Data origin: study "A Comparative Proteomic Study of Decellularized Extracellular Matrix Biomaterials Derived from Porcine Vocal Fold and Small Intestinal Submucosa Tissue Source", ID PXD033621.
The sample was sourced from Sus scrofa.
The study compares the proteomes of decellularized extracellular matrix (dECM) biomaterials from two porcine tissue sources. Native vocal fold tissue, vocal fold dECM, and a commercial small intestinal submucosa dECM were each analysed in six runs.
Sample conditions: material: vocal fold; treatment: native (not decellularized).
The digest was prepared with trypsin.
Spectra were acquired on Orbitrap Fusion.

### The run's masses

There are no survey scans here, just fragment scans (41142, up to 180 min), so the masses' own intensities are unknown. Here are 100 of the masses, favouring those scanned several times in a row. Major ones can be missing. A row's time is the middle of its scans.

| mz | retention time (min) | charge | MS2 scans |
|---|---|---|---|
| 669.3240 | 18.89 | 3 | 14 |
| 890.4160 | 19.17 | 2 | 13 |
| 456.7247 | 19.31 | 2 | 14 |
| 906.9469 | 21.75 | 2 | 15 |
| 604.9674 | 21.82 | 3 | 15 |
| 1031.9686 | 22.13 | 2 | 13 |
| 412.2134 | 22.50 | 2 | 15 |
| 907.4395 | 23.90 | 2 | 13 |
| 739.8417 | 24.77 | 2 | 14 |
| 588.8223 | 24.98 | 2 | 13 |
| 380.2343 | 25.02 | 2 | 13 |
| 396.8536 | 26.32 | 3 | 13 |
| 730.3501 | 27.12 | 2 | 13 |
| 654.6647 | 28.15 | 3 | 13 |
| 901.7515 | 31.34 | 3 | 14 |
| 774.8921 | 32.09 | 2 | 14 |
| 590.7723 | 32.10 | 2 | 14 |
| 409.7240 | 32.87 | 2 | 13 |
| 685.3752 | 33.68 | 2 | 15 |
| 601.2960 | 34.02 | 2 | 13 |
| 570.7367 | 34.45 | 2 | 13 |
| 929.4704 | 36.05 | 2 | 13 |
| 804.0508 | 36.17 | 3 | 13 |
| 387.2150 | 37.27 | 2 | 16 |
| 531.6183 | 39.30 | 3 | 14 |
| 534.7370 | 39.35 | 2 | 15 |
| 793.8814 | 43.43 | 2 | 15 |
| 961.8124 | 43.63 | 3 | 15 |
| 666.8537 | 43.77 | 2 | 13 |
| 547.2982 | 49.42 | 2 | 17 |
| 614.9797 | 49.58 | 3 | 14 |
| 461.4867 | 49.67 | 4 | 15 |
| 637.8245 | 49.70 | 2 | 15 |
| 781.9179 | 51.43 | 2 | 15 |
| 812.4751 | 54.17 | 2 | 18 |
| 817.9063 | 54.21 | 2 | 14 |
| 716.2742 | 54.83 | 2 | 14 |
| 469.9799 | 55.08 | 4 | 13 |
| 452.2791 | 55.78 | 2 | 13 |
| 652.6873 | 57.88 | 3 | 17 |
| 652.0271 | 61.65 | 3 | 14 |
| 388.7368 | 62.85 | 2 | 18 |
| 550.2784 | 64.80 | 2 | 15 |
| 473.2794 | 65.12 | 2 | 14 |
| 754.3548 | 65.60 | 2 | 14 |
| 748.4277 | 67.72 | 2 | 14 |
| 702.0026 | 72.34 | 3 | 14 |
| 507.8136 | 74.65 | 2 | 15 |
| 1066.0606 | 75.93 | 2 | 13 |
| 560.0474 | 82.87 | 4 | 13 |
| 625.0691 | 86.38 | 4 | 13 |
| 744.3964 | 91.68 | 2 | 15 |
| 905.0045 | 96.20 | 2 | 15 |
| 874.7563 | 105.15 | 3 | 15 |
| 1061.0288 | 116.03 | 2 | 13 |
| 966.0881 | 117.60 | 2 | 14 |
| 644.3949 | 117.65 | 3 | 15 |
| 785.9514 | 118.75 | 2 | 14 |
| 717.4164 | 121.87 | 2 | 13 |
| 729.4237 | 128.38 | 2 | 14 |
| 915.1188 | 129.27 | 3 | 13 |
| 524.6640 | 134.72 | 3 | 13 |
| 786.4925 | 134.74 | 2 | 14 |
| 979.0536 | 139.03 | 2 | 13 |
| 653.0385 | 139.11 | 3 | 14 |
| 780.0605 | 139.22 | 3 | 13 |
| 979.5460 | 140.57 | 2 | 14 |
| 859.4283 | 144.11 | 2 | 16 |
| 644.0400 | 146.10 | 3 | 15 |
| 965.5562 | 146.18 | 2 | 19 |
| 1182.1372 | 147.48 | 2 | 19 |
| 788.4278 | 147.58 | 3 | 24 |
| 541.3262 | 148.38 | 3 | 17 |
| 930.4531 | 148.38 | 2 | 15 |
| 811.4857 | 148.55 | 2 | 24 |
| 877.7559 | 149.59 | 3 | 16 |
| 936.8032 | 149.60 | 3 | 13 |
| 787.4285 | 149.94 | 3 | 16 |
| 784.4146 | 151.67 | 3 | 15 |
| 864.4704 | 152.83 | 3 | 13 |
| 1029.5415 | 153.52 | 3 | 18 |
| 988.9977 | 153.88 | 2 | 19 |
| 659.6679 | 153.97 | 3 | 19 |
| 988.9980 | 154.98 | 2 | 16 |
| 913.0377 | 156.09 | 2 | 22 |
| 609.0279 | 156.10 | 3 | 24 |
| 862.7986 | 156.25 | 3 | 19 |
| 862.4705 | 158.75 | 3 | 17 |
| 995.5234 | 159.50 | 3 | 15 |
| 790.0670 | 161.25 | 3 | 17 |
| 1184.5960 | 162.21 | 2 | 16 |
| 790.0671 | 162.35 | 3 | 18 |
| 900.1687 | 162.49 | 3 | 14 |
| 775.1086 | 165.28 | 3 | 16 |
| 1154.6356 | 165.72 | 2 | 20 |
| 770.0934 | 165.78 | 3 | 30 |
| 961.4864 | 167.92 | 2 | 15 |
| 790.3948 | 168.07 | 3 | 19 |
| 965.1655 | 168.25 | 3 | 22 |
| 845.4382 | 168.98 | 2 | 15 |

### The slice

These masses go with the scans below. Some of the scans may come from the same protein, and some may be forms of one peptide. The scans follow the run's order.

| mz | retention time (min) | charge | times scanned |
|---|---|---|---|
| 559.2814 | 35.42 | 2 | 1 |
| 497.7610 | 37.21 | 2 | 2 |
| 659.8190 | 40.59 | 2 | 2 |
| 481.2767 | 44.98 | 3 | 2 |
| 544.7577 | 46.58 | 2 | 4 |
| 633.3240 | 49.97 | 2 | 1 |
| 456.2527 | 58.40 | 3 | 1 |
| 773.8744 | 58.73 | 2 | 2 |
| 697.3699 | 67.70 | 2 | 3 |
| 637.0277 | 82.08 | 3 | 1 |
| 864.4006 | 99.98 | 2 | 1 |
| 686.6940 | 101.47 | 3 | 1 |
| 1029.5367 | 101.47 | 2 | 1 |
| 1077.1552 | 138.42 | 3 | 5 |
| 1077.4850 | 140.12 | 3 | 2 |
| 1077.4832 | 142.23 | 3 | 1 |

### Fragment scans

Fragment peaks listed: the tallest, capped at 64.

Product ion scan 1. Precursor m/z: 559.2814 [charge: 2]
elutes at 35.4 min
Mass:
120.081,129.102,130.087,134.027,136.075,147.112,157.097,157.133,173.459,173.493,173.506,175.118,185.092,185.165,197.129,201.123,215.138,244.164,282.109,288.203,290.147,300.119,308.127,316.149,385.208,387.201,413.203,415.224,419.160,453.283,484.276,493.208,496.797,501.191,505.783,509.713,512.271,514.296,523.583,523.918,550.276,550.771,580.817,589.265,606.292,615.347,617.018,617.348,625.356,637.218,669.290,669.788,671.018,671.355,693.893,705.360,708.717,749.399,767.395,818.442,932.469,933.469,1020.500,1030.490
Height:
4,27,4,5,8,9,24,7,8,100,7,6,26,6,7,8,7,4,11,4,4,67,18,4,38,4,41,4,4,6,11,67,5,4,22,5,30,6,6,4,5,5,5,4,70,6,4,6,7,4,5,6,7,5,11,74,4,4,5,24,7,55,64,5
Interpretation: PSDIVIGQC(cm)K, probability 0.99
Protein: Histidine-rich glycoprotein (A0A8D1ISJ5)
Peak assignments:
m/z 129.102: y1-H2O+
m/z 130.087: y1-NH3+
m/z 147.112: y1+
m/z 157.097: a2+
m/z 185.092: b2+
m/z 282.109: b3-H2O+
m/z 300.119: b3+
m/z 308.127: y2+
m/z 316.149: internal SDI
m/z 385.208: a4+
m/z 413.203: b4+
m/z 419.160: y3-NH3+
m/z 484.276: a5+
m/z 493.208: y4+
m/z 512.271: b5+
m/z 550.276: p-H2O++
m/z 550.771: p-NH3++
m/z 589.265: y5-NH3+
m/z 606.292: y5+
m/z 625.356: b6+
m/z 705.360: y6+
m/z 818.442: y7+
m/z 933.469: y8+
m/z 1020.500: y9+

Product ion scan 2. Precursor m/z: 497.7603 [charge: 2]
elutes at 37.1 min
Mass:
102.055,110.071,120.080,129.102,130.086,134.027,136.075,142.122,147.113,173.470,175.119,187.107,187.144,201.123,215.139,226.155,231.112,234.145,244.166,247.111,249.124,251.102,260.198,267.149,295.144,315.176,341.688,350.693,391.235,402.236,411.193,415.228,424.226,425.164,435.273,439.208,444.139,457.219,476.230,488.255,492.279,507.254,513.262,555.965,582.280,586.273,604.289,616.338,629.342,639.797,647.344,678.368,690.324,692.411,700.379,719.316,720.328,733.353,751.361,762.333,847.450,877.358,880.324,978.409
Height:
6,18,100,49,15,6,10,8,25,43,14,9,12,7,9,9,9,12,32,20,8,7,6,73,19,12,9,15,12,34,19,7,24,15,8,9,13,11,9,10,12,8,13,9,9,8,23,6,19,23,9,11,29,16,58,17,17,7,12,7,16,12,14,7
Interpretation: FFAHTFPK, probability 0.99
Protein: Histidine-rich glycoprotein (A0A8D1ISJ5)
Peak assignments:
m/z 110.071: imm(H)
m/z 120.080: imm(F)
m/z 129.102: y1-H2O+
m/z 130.086: y1-NH3+
m/z 147.113: y1+
m/z 226.155: y2-H2O+
m/z 231.112: internal TF-H2O
m/z 244.166: y2+
m/z 249.124: internal TF
m/z 267.149: a2+
m/z 295.144: b2+
m/z 315.176: y5++
m/z 341.688: y6-H2O++
m/z 350.693: y6++
m/z 391.235: y3+
m/z 415.228: y7-H2O++
m/z 424.226: y7++
m/z 457.219: internal FAHT
m/z 492.279: y4+
m/z 586.273: b5-H2O+
m/z 604.289: b5+
m/z 629.342: y5+
m/z 700.379: y6+
m/z 733.353: b6-H2O+
m/z 751.361: b6+
m/z 847.450: y7+

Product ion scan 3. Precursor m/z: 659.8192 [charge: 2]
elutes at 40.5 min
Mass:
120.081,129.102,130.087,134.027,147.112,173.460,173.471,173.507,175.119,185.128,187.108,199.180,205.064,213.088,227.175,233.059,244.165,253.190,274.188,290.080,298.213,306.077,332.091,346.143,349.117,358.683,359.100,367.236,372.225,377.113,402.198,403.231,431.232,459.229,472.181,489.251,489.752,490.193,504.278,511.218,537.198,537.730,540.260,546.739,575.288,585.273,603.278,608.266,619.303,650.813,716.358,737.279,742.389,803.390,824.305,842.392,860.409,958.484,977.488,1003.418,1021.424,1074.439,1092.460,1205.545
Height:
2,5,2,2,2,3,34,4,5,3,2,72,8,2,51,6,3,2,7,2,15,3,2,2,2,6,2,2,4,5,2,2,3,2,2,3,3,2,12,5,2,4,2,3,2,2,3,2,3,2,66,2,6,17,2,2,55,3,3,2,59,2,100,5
Interpretation: LLAC(cm)GSPDTEVR, probability 0.99
Protein: Thyroglobulin (TG, F1RRV3)
Peak assignments:
m/z 175.119: y1+
m/z 185.128: internal LA
m/z 199.180: a2+
m/z 205.064: internal AC(cm)-CO
m/z 213.088: internal PD
m/z 227.175: b2+
m/z 233.059: internal AC(cm)
m/z 274.188: y2+
m/z 290.080: internal AC(cm)G
m/z 298.213: b3+
m/z 306.077: internal C(cm)GS
m/z 346.143: internal LAC(cm)
m/z 358.683: y6++
m/z 377.113: internal AC(cm)GS
m/z 402.198: y7++
m/z 403.231: y3+
m/z 431.232: a4+
m/z 459.229: b4+
m/z 504.278: y4+
m/z 511.218: y9++
m/z 537.730: y10-H2O++
m/z 546.739: y10++
m/z 575.288: a6+
m/z 585.273: b6-H2O+
m/z 603.278: b6+
m/z 619.303: y5+
m/z 650.813: p-H2O++
m/z 716.358: y6+
m/z 803.390: y7+
m/z 842.392: y8-H2O+
m/z 860.409: y8+
m/z 1003.418: y9-H2O+
m/z 1021.424: y9+
m/z 1074.439: y10-H2O+
m/z 1092.460: y10+
m/z 1205.545: y11+

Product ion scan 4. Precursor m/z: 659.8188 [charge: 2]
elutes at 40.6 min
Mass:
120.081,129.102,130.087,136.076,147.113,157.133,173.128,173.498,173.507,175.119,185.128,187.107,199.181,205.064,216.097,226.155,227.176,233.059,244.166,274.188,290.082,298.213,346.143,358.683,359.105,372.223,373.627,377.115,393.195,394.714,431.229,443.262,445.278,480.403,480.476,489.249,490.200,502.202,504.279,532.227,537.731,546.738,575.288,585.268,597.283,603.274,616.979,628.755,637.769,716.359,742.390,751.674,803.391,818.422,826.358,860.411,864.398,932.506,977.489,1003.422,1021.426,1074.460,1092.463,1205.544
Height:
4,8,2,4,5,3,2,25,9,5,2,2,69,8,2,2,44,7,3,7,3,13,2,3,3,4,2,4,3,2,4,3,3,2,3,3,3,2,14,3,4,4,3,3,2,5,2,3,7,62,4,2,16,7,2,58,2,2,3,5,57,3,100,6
The same precursor as scan 3 and at about the same time. Shared peaks include that scan's y6+, y6++, y7+, y8+, y9+, y10+, y10++ and y11+.
Interpretation: LLAC(cm)GSPDTEVR, probability 0.99
Protein: Thyroglobulin (TG, F1RRV3)
Peak assignments:
m/z 157.133: internal LA-CO
m/z 175.119: y1+
m/z 185.128: internal LA
m/z 199.181: a2+
m/z 205.064: internal AC(cm)-CO
m/z 227.176: b2+
m/z 233.059: internal AC(cm)
m/z 274.188: y2+
m/z 290.082: internal AC(cm)G
m/z 298.213: b3+
m/z 346.143: internal LAC(cm)
m/z 358.683: y6++
m/z 377.115: internal AC(cm)GS
m/z 393.195: y7-H2O++
m/z 504.279: y4+
m/z 537.731: y10-H2O++
m/z 546.738: y10++
m/z 585.268: b6-H2O+
m/z 716.359: y6+
m/z 803.391: y7+
m/z 860.411: y8+
m/z 1003.422: y9-H2O+
m/z 1021.426: y9+
m/z 1074.460: y10-H2O+
m/z 1092.463: y10+
m/z 1205.544: y11+

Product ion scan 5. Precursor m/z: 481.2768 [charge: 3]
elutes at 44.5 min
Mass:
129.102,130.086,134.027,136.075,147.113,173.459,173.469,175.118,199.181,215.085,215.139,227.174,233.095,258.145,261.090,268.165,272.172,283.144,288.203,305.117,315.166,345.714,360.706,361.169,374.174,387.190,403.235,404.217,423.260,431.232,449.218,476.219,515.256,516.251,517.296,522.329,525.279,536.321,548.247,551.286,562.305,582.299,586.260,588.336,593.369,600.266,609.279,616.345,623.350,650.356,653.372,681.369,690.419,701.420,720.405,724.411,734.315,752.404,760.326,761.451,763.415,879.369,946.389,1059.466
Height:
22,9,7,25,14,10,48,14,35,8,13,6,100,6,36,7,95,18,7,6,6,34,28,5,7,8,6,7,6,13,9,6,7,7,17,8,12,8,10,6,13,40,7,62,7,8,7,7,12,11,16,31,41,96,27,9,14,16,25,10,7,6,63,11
Interpretation: VRPGDGVAPAVYLK, probability 0.98
Protein: Thyroglobulin (TG, F1RRV3)
Peak assignments:
m/z 129.102: y1-H2O+
m/z 130.086: y1-NH3+
m/z 136.075: imm(Y)
m/z 147.113: y1+
m/z 268.165: internal VAP
m/z 283.144: b6-NH3++
m/z 345.714: y6++
m/z 423.260: y3+
m/z 431.232: internal PAVY
m/z 522.329: y4+
m/z 525.279: b5+
m/z 582.299: b6+
m/z 593.369: y5+
m/z 653.372: a7+
m/z 681.369: b7+
m/z 690.419: y6+
m/z 724.411: a8+
m/z 752.404: b8+
m/z 761.451: y7+

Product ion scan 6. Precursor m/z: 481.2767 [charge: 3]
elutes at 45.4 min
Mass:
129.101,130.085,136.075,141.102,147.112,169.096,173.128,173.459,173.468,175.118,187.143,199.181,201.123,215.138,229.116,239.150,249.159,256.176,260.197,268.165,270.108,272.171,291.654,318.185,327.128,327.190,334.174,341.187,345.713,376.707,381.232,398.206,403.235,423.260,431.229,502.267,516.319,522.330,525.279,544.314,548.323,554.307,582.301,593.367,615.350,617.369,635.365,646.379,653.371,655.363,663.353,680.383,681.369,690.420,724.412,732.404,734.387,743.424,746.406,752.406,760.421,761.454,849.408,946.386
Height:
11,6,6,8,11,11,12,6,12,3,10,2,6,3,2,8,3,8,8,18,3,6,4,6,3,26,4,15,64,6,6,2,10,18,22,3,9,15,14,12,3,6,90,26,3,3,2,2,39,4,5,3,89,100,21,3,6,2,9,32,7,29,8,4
Same precursor as scan 5. The peaks in common include scan 5's b8+, y1+, y3+, y4+, y5+, y6+, y6++ and y7+.
Interpretation: VRPGDGVAPAVYLK, probability 0.99
Protein: Thyroglobulin (TG, F1RRV3)
Peak assignments:
m/z 129.101: y1-H2O+
m/z 130.085: y1-NH3+
m/z 136.075: imm(Y)
m/z 141.102: internal AP-CO
m/z 147.112: y1+
m/z 169.096: internal AP
m/z 239.150: b2-NH3+
m/z 256.176: b2+
m/z 260.197: y2+
m/z 268.165: internal VAP
m/z 270.108: internal PGD
m/z 291.654: b6++
m/z 327.128: internal PGDG
m/z 334.174: internal AVY
m/z 341.187: b7++
m/z 345.713: y6++
m/z 376.707: b8++
m/z 381.232: y7++
m/z 423.260: y3+
m/z 431.229: internal PAVY
m/z 522.330: y4+
m/z 525.279: b5+
m/z 544.314: internal PAVYL
m/z 554.307: a6+
m/z 582.301: b6+
m/z 593.367: y5+
m/z 653.371: a7+
m/z 663.353: b7-H2O+
m/z 681.369: b7+
m/z 690.420: y6+
m/z 724.412: a8+
m/z 752.406: b8+
m/z 761.454: y7+

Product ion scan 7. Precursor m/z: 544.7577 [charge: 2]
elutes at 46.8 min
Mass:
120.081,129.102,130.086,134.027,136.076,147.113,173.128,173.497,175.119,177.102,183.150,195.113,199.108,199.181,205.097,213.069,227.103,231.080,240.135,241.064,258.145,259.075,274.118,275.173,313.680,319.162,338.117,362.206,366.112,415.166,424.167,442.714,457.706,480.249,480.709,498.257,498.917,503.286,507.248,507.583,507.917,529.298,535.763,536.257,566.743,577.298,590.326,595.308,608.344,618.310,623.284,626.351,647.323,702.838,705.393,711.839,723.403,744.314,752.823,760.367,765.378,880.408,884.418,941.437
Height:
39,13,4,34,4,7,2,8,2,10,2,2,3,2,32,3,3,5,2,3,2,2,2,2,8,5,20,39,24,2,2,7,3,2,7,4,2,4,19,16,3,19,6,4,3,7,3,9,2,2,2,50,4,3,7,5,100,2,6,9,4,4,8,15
Interpretation: FGC(cm)PPPLGDK, probability 0.99
Protein: Histidine-rich glycoprotein (A0A8D1ISJ5)
Peak assignments:
m/z 120.081: imm(F)
m/z 129.102: y1-H2O+
m/z 130.086: y1-NH3+
m/z 147.113: y1+
m/z 177.102: a2+
m/z 195.113: internal PP
m/z 205.097: b2+
m/z 231.080: internal C(cm)P-CO
m/z 259.075: internal C(cm)P
m/z 313.680: y6++
m/z 319.162: y3+
m/z 338.117: a3+
m/z 362.206: y7++
m/z 366.112: b3+
m/z 442.714: y8++
m/z 480.249: internal PPLGD
m/z 529.298: y5+
m/z 577.298: internal PPPLGD
m/z 608.344: y6-H2O+
m/z 626.351: y6+
m/z 705.393: y7-H2O+
m/z 723.403: y7+
m/z 884.418: y8+
m/z 941.437: y9+
Looks chimeric with: IPEGEKVDFDDIQK, 3+, precursor 544.94. Ions: y2+ 275.173, y4+ 503.286, y5+ 618.310, y6+ 765.378, y7+ 880.408

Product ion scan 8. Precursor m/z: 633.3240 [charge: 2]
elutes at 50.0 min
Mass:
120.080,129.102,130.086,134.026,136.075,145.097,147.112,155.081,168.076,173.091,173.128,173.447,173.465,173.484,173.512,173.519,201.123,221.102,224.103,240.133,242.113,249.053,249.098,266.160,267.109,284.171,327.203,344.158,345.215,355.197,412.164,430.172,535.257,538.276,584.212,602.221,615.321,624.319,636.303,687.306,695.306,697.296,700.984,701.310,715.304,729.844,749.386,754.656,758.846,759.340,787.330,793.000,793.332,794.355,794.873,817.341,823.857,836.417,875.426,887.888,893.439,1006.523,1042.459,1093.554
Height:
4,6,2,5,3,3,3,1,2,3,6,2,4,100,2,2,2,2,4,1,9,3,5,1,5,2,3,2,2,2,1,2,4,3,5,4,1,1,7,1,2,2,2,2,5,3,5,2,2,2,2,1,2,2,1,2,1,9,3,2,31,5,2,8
Interpretation: ATSLGSLTC(cm)QVK, probability 0.99
Protein: Thyroglobulin (TG, F1RRV3)
Peak assignments:
m/z 129.102: y1-H2O+
m/z 130.086: y1-NH3+
m/z 145.097: a2+
m/z 147.112: y1+
m/z 155.081: b2-H2O+
m/z 173.091: b2+
m/z 242.113: b3-H2O+
m/z 355.197: b4-H2O+
m/z 535.257: y4+
m/z 538.276: y10-H2O++
m/z 624.319: p-H2O++
m/z 636.303: y5+
m/z 749.386: y6+
m/z 836.417: y7+
m/z 875.426: y8-H2O+
m/z 893.439: y8+
m/z 1006.523: y9+
m/z 1093.554: y10+

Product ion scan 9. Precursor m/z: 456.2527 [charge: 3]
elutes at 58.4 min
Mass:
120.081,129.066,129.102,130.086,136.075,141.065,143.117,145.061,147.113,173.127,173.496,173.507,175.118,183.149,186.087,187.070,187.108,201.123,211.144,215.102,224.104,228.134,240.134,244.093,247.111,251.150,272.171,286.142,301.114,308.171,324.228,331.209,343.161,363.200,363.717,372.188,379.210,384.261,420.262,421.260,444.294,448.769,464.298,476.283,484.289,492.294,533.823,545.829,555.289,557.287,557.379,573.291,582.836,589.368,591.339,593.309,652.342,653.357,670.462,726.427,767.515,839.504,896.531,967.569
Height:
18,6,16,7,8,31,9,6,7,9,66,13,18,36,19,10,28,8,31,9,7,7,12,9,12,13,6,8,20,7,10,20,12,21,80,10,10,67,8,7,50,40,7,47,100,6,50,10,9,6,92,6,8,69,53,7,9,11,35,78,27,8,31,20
Interpretation: GGADVAGIHLLTSR, probability 0.99
Protein: Thyroglobulin (TG, F1RRV3)
Peak assignments:
m/z 129.066: internal GA
m/z 175.118: y1+
m/z 186.087: b3+
m/z 187.070: internal AD
m/z 187.108: internal DV-CO
m/z 215.102: internal DV
m/z 228.134: internal VAG
m/z 244.093: internal GAD
m/z 251.150: internal IH
m/z 286.142: internal ADV
m/z 301.114: b4+
m/z 308.171: internal GIH
m/z 343.161: internal GADV
m/z 363.200: y3+
m/z 363.717: y6++
m/z 379.210: internal AGIH
m/z 420.262: y7++
m/z 421.260: internal GIHL
m/z 448.769: y8++
m/z 476.283: y4+
m/z 484.289: y9++
m/z 533.823: y10++
m/z 589.368: y5+
m/z 591.339: y11++
m/z 726.427: y6+
m/z 839.504: y7+
m/z 896.531: y8+
m/z 967.569: y9+

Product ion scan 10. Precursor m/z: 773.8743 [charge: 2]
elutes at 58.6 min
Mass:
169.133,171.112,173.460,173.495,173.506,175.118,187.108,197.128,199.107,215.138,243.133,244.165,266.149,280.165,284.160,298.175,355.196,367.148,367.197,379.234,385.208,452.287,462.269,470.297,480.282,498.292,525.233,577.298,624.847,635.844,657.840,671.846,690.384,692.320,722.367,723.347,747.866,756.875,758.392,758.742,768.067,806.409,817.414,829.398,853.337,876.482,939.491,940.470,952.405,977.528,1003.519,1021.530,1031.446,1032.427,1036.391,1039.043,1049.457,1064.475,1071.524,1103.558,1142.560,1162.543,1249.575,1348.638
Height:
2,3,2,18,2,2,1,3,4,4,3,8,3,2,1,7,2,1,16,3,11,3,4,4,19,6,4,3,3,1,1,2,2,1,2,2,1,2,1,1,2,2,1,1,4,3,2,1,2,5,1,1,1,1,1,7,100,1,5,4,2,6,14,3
Interpretation: TPVSIPVC(cm)DDSTVR, probability 0.99
Protein: Thyroglobulin (TG, F1RRV3)
Peak assignments:
m/z 169.133: internal PV-CO
m/z 171.112: a2+
m/z 175.118: y1+
m/z 187.108: internal VS
m/z 197.128: internal PV
m/z 199.107: b2+
m/z 266.149: internal PVS-H2O
m/z 280.165: b3-H2O+
m/z 284.160: internal PVS
m/z 298.175: b3+
m/z 367.197: b4-H2O+
m/z 385.208: b4+
m/z 462.269: y4+
m/z 470.297: a5+
m/z 480.282: b5-H2O+
m/z 498.292: b5+
m/z 525.233: y9++
m/z 577.298: y5+
m/z 692.320: y6+
m/z 723.347: y13++
m/z 853.337: y7+
m/z 952.405: y8+
m/z 1031.446: y9-H2O+
m/z 1032.427: y9-NH3+
m/z 1049.457: y9+
m/z 1162.543: y10+
m/z 1249.575: y11+
m/z 1348.638: y12+

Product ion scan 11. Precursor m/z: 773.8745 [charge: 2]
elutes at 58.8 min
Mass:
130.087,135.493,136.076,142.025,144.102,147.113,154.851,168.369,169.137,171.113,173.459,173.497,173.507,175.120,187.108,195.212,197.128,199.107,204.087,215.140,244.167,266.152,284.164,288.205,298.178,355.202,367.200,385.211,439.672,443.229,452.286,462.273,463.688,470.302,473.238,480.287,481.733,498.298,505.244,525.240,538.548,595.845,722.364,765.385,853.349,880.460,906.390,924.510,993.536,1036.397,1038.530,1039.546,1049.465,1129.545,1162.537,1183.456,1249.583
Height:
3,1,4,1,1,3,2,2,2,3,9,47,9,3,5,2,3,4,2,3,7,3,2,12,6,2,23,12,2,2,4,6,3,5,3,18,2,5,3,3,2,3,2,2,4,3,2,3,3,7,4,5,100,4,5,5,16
The same precursor as scan 10 and at about the same time. Recurring here: scan 10's b5+, y1+, y4+, y7+, y9+, y9++, y10+ and y11+.
Interpretation: TPVSIPVC(cm)DDSTVR, probability 0.99
Protein: Thyroglobulin (TG, F1RRV3)
Peak assignments:
m/z 169.137: internal PV-CO
m/z 171.113: a2+
m/z 175.120: y1+
m/z 187.108: internal VS
m/z 197.128: internal PV
m/z 199.107: b2+
m/z 266.152: internal PVS-H2O
m/z 284.164: internal PVS
m/z 298.178: b3+
m/z 367.200: b4-H2O+
m/z 385.211: b4+
m/z 462.273: y4+
m/z 470.302: a5+
m/z 480.287: b5-H2O+
m/z 498.298: b5+
m/z 525.240: y9++
m/z 853.349: y7+
m/z 1049.465: y9+
m/z 1162.537: y10+
m/z 1249.583: y11+

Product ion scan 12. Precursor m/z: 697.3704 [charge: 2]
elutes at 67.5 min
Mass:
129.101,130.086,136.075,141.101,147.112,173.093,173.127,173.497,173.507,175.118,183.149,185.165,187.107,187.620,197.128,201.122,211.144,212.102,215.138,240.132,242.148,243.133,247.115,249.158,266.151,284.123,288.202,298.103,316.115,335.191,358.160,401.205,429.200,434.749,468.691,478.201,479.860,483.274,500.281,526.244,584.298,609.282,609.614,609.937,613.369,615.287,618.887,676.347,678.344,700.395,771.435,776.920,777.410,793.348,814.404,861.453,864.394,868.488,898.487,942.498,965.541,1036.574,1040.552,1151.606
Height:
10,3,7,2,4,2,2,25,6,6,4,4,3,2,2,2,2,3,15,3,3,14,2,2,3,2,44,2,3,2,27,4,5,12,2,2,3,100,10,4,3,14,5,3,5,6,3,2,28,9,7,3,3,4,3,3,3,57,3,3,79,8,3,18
Interpretation: LEDAPPASLPDLR, probability 0.99
Protein: Thyroglobulin (TG, F1RRV3)
Peak assignments:
m/z 173.127: internal SL-CO
m/z 175.118: y1+
m/z 183.149: internal LP-CO
m/z 201.122: internal SL
m/z 211.144: internal LP
m/z 215.138: a2+
m/z 243.133: b2+
m/z 266.151: internal APP
m/z 284.123: internal DAP
m/z 288.202: y2+
m/z 298.103: internal EDA-H2O
m/z 316.115: internal EDA
m/z 358.160: b3+
m/z 401.205: a4+
m/z 429.200: b4+
m/z 434.749: y8++
m/z 483.274: y9++
m/z 500.281: y4+
m/z 526.244: b5+
m/z 613.369: y5+
m/z 700.395: y6+
m/z 771.435: y7+
m/z 868.488: y8+
m/z 965.541: y9+
m/z 1036.574: y10+
m/z 1151.606: y11+

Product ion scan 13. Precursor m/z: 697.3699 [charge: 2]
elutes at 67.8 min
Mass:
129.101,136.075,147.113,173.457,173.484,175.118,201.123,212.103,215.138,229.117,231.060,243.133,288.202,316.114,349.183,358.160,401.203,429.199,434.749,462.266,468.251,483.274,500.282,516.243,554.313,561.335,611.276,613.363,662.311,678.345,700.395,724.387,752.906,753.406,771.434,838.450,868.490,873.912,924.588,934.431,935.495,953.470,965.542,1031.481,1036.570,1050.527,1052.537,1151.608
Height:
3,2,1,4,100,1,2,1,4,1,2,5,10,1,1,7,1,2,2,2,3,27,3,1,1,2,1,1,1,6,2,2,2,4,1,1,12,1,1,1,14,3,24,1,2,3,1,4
Same precursor as scan 12 and at about the same time. Recurring here: scan 12's y6+, y7+, y8+, y8++, y9+, y9++, y10+ and y11+.
Interpretation: LEDAPPASLPDLR, probability 0.99
Protein: Thyroglobulin (TG, F1RRV3)
Peak assignments:
m/z 175.118: y1+
m/z 215.138: a2+
m/z 243.133: b2+
m/z 288.202: y2+
m/z 316.114: internal EDA
m/z 358.160: b3+
m/z 401.203: a4+
m/z 429.199: b4+
m/z 434.749: y8++
m/z 483.274: y9++
m/z 500.282: y4+
m/z 613.363: y5+
m/z 700.395: y6+
m/z 771.434: y7+
m/z 868.490: y8+
m/z 965.542: y9+
m/z 1036.570: y10+
m/z 1151.608: y11+

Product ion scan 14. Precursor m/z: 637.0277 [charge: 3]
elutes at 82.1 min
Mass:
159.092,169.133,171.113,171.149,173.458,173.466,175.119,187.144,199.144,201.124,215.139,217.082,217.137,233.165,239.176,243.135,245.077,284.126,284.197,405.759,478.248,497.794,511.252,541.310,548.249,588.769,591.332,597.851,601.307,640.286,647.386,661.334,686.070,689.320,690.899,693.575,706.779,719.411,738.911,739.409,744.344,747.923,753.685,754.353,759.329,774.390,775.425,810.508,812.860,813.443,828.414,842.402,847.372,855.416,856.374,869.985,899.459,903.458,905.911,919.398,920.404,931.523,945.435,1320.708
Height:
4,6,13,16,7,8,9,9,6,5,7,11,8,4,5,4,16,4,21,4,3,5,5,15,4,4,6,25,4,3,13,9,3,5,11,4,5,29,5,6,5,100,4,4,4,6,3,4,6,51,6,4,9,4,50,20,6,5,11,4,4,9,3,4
Interpretation: AVLMGGSVLSPAAVIRPDR, probability 0.99
Protein: Thyroglobulin (TG, F1RRV3)
Peak assignments:
m/z 171.113: b2+
m/z 175.119: y1+
m/z 201.124: internal LS
m/z 284.197: b3+
m/z 497.794: y9++
m/z 541.310: y10++
m/z 597.851: y11++
m/z 647.386: y12++
m/z 690.899: y13++
m/z 719.411: y14++
m/z 738.911: y15-H2O++
m/z 739.409: y15-NH3++
m/z 747.923: y15++
m/z 813.443: y16++
m/z 869.985: y17++

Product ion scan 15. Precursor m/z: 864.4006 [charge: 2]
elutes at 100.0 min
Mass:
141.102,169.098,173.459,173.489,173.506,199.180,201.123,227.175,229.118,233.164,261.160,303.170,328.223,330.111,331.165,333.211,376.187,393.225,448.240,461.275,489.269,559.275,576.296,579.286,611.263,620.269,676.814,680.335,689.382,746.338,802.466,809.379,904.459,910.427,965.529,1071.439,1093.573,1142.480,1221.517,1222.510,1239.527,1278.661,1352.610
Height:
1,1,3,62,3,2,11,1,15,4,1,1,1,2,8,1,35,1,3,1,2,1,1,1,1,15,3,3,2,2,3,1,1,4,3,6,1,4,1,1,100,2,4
Interpretation: DLFIPAC(cm)TETGEFAR, probability 0.99
Protein: Thyroglobulin (TG, F1RRV3)
Peak assignments:
m/z 141.102: internal PA-CO
m/z 169.098: internal PA
m/z 201.123: a2+
m/z 229.118: b2+
m/z 233.164: internal LF-CO
m/z 261.160: internal LF
m/z 330.111: internal PAC(cm)
m/z 376.187: b3+
m/z 393.225: y3+
m/z 461.275: a4+
m/z 489.269: b4+
m/z 579.286: y5+
m/z 611.263: y11-H2O++
m/z 620.269: y11++
m/z 676.814: y12++
m/z 680.335: y6+
m/z 809.379: y7+
m/z 910.427: y8+
m/z 1071.439: y9+
m/z 1142.480: y10+
m/z 1221.517: y11-H2O+
m/z 1222.510: y11-NH3+
m/z 1239.527: y11+
m/z 1352.610: y12+

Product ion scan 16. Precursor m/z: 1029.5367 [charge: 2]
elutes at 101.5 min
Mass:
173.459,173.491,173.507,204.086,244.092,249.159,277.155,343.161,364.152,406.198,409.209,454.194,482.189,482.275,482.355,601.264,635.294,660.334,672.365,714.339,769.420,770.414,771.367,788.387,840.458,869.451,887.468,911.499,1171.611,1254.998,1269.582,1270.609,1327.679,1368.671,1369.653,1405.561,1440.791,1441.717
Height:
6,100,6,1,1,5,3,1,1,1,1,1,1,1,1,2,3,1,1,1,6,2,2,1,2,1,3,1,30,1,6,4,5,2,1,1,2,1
Interpretation: QVDQFLGVPYAAPPLAESR, probability 0.99
Protein: Thyroglobulin (TG, F1RRV3)
Peak assignments:
m/z 343.161: b3+
m/z 454.194: b4-NH3+
m/z 601.264: b5-NH3+
m/z 672.365: y6+
m/z 714.339: b6-NH3+
m/z 769.420: y7+
m/z 771.367: b7-NH3+
m/z 788.387: b7+
m/z 840.458: y8+
m/z 869.451: b8-H2O+
m/z 887.468: b8+
m/z 911.499: y9+
m/z 1171.611: y11+
m/z 1327.679: y13+
m/z 1368.671: b13-H2O+
m/z 1369.653: b13-NH3+
m/z 1440.791: y14+

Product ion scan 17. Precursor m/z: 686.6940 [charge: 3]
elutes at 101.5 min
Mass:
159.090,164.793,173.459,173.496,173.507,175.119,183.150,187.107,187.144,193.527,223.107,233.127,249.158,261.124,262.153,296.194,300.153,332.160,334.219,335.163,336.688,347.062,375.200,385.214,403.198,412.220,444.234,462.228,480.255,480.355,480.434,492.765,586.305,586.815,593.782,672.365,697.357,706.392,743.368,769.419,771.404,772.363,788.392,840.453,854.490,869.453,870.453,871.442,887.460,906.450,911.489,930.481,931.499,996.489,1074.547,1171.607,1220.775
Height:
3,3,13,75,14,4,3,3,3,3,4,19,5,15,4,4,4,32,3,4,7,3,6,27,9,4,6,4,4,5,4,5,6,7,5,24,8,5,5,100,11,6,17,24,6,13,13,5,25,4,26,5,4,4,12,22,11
The same neutral mass as scan 16, in a different charge state and at about the same time. The peaks in common include scan 16's b7+, b8+, y6+, y7+, y8+, y9+ and y11+.
Interpretation: QVDQFLGVPYAAPPLAESR, probability 0.99
Protein: Thyroglobulin (TG, F1RRV3)
Peak assignments:
m/z 175.119: y1+
m/z 223.107: y4-NH3++
m/z 233.127: internal PY-CO
m/z 261.124: internal PY
m/z 262.153: y2+
m/z 332.160: internal PYA
m/z 336.688: y6++
m/z 385.214: y7++
m/z 403.198: internal PYAA
m/z 412.220: y8-NH3++
m/z 462.228: y4+
m/z 586.305: y11++
m/z 672.365: y6+
m/z 769.419: y7+
m/z 788.392: b7+
m/z 840.453: y8+
m/z 869.453: b8-H2O+
m/z 870.453: b8-H2O+ iso1
m/z 887.460: b8+
m/z 911.489: y9+
m/z 1074.547: y10+
m/z 1171.607: y11+

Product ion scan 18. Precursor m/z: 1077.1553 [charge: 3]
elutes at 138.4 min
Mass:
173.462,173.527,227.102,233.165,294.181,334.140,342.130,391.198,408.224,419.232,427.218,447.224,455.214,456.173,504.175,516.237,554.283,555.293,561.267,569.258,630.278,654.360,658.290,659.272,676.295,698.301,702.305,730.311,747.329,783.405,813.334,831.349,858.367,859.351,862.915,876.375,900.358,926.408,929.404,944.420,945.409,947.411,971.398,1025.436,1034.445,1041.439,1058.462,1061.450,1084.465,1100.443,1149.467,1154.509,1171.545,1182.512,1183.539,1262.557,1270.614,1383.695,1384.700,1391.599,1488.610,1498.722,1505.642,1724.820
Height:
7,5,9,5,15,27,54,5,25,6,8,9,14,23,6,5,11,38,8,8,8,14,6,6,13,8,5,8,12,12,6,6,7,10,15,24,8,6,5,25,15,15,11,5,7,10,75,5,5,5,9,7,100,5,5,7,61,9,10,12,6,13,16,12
Interpretation: ADFINDAEASDLENPEDIVINC(cm)EVFNFK, probability 0.99
Protein: Histidine-rich glycoprotein (A0A8D1ISJ5)
Peak assignments:
m/z 227.102: internal PE
m/z 294.181: y2+
m/z 334.140: b3+
m/z 342.130: internal PED
m/z 391.198: y3-NH3+
m/z 408.224: y3+
m/z 419.232: a4+
m/z 447.224: b4+
m/z 455.214: internal PEDI
m/z 456.173: internal NPED
m/z 504.175: internal NC(cm)EV
m/z 554.283: internal PEDIV
m/z 555.293: y4+
m/z 561.267: b5+
m/z 654.360: y5+
m/z 658.290: b6-H2O+
m/z 659.272: b6-NH3+
m/z 676.295: b6+
m/z 730.311: b7-NH3+
m/z 747.329: b7+
m/z 783.405: y6+
m/z 858.367: b8-H2O+
m/z 859.351: b8-NH3+
m/z 862.915: y14++
m/z 876.375: b8+
m/z 926.408: y7-H2O+
m/z 929.404: b9-H2O+
m/z 944.420: y7+
m/z 947.411: b9+
m/z 1034.445: b10+
m/z 1041.439: y8-NH3+
m/z 1058.462: y8+
m/z 1149.467: b11+
m/z 1171.545: y9+
m/z 1262.557: b12+
m/z 1270.614: y10+
m/z 1383.695: y11+
m/z 1384.700: y11+ iso1
m/z 1391.599: b13+
m/z 1488.610: b14-NH3+
m/z 1498.722: y12+
m/z 1505.642: b14+
m/z 1724.820: y14+

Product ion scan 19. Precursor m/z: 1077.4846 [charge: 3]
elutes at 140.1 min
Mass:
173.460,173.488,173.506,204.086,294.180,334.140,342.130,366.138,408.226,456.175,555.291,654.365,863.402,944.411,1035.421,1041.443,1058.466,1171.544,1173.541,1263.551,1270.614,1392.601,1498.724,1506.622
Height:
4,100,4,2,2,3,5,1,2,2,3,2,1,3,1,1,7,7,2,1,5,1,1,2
Against scan 18, this peptide measures about 0.99 Da heavier. The peaks in common include that scan's y3+, y4+, y5+, y7+, y8+, y9+, y10+ and y12+. Moved by the same mass: that scan's b10+ to 1035.421, b12+ to 1263.551, b13+ to 1392.601, b14+ to 1506.622.
Interpretation: ADFIN(deam)DAEASDLENPEDIVINC(cm)EVFNFK, probability 0.85
Protein: Histidine-rich glycoprotein (A0A8D1ISJ5)
Peak assignments:
m/z 294.180: y2+
m/z 334.140: b3+
m/z 342.130: internal PED
m/z 408.226: y3+
m/z 456.175: internal NPED
m/z 555.291: y4+
m/z 654.365: y5+
m/z 944.411: y7+
m/z 1035.421: b10+
m/z 1041.443: y8-NH3+
m/z 1058.466: y8+
m/z 1171.544: y9+
m/z 1263.551: b12+
m/z 1270.614: y10+
m/z 1392.601: b13+
m/z 1498.724: y12+
m/z 1506.622: b14+

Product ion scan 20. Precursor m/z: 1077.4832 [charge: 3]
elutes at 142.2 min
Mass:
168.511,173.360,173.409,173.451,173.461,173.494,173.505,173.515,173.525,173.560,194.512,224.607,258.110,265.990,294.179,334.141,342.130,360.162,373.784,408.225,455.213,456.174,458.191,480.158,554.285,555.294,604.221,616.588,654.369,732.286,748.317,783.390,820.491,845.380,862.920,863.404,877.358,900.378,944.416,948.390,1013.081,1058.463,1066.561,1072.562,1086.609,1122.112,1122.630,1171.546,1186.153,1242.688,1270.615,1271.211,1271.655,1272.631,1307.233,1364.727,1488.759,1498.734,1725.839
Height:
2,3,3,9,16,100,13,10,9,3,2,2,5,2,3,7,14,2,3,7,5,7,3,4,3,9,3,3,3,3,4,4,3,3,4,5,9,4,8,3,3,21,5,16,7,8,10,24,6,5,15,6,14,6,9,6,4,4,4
The same precursor as scan 19, but 2 min later. Recurring here: that scan's y3+, y4+, y5+, y7+, y8+, y9+, y10+ and y12+.
Interpretation: ADFIN(deam)DAEASDLENPEDIVINC(cm)EVFNFK, probability 0.95
Protein: Histidine-rich glycoprotein (A0A8D1ISJ5)
Peak assignments:
m/z 294.179: y2+
m/z 334.141: b3+
m/z 342.130: internal PED
m/z 408.225: y3+
m/z 455.213: internal PEDI
m/z 456.174: internal NPED
m/z 554.285: internal PEDIV
m/z 555.294: y4+
m/z 654.369: y5+
m/z 748.317: b7+
m/z 862.920: y14++
m/z 877.358: b8+
m/z 944.416: y7+
m/z 948.390: b9+
m/z 1058.463: y8+
m/z 1171.546: y9+
m/z 1270.615: y10+
m/z 1498.734: y12+

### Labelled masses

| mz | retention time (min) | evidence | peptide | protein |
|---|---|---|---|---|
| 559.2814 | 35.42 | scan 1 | PSDIVIGQC(cm)K | Histidine-rich glycoprotein (A0A8D1ISJ5) |
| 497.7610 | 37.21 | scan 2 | FFAHTFPK | Histidine-rich glycoprotein (A0A8D1ISJ5) |
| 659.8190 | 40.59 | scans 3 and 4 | LLAC(cm)GSPDTEVR | TG |
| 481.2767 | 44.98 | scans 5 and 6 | VRPGDGVAPAVYLK | TG |
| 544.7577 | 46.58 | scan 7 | FGC(cm)PPPLGDK | Histidine-rich glycoprotein (A0A8D1ISJ5) |
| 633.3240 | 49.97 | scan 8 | ATSLGSLTC(cm)QVK | TG |
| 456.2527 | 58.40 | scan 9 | GGADVAGIHLLTSR | TG |
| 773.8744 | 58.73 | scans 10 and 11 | TPVSIPVC(cm)DDSTVR | TG |
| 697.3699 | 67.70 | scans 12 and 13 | LEDAPPASLPDLR | TG |
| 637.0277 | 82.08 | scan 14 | AVLMGGSVLSPAAVIRPDR | TG |
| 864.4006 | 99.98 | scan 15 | DLFIPAC(cm)TETGEFAR | TG |
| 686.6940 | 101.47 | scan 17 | QVDQFLGVPYAAPPLAESR | TG |
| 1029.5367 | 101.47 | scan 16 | QVDQFLGVPYAAPPLAESR | TG |
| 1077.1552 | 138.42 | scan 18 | ADFINDAEASDLENPEDIVINC(cm)EVFNFK | Histidine-rich glycoprotein (A0A8D1ISJ5) |
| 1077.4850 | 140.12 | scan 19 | ADFIN(deam)DAEASDLENPEDIVINC(cm)EVFNFK | Histidine-rich glycoprotein (A0A8D1ISJ5) |
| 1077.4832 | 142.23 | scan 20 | ADFIN(deam)DAEASDLENPEDIVINC(cm)EVFNFK | Histidine-rich glycoprotein (A0A8D1ISJ5) |

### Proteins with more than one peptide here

- Scans 1, 2, 7, 18, 19 and 20: 4 peptides of Histidine-rich glycoprotein (A0A8D1ISJ5). These scans cover residues 100-109, 220-247, 303-312 and 554-561 of its 561 residues.
- Scans 3, 4, 5, 6, 8, 9, 10, 11, 12, 13, 14, 15, 16 and 17: 9 peptides of Thyroglobulin (TG, F1RRV3). These scans cover residues 1104-1118, 1271-1284, 1303-1315, 1586-1611, 1976-1987, 2155-2173, 2315-2328 and 2338-2356 of its 2692 residues.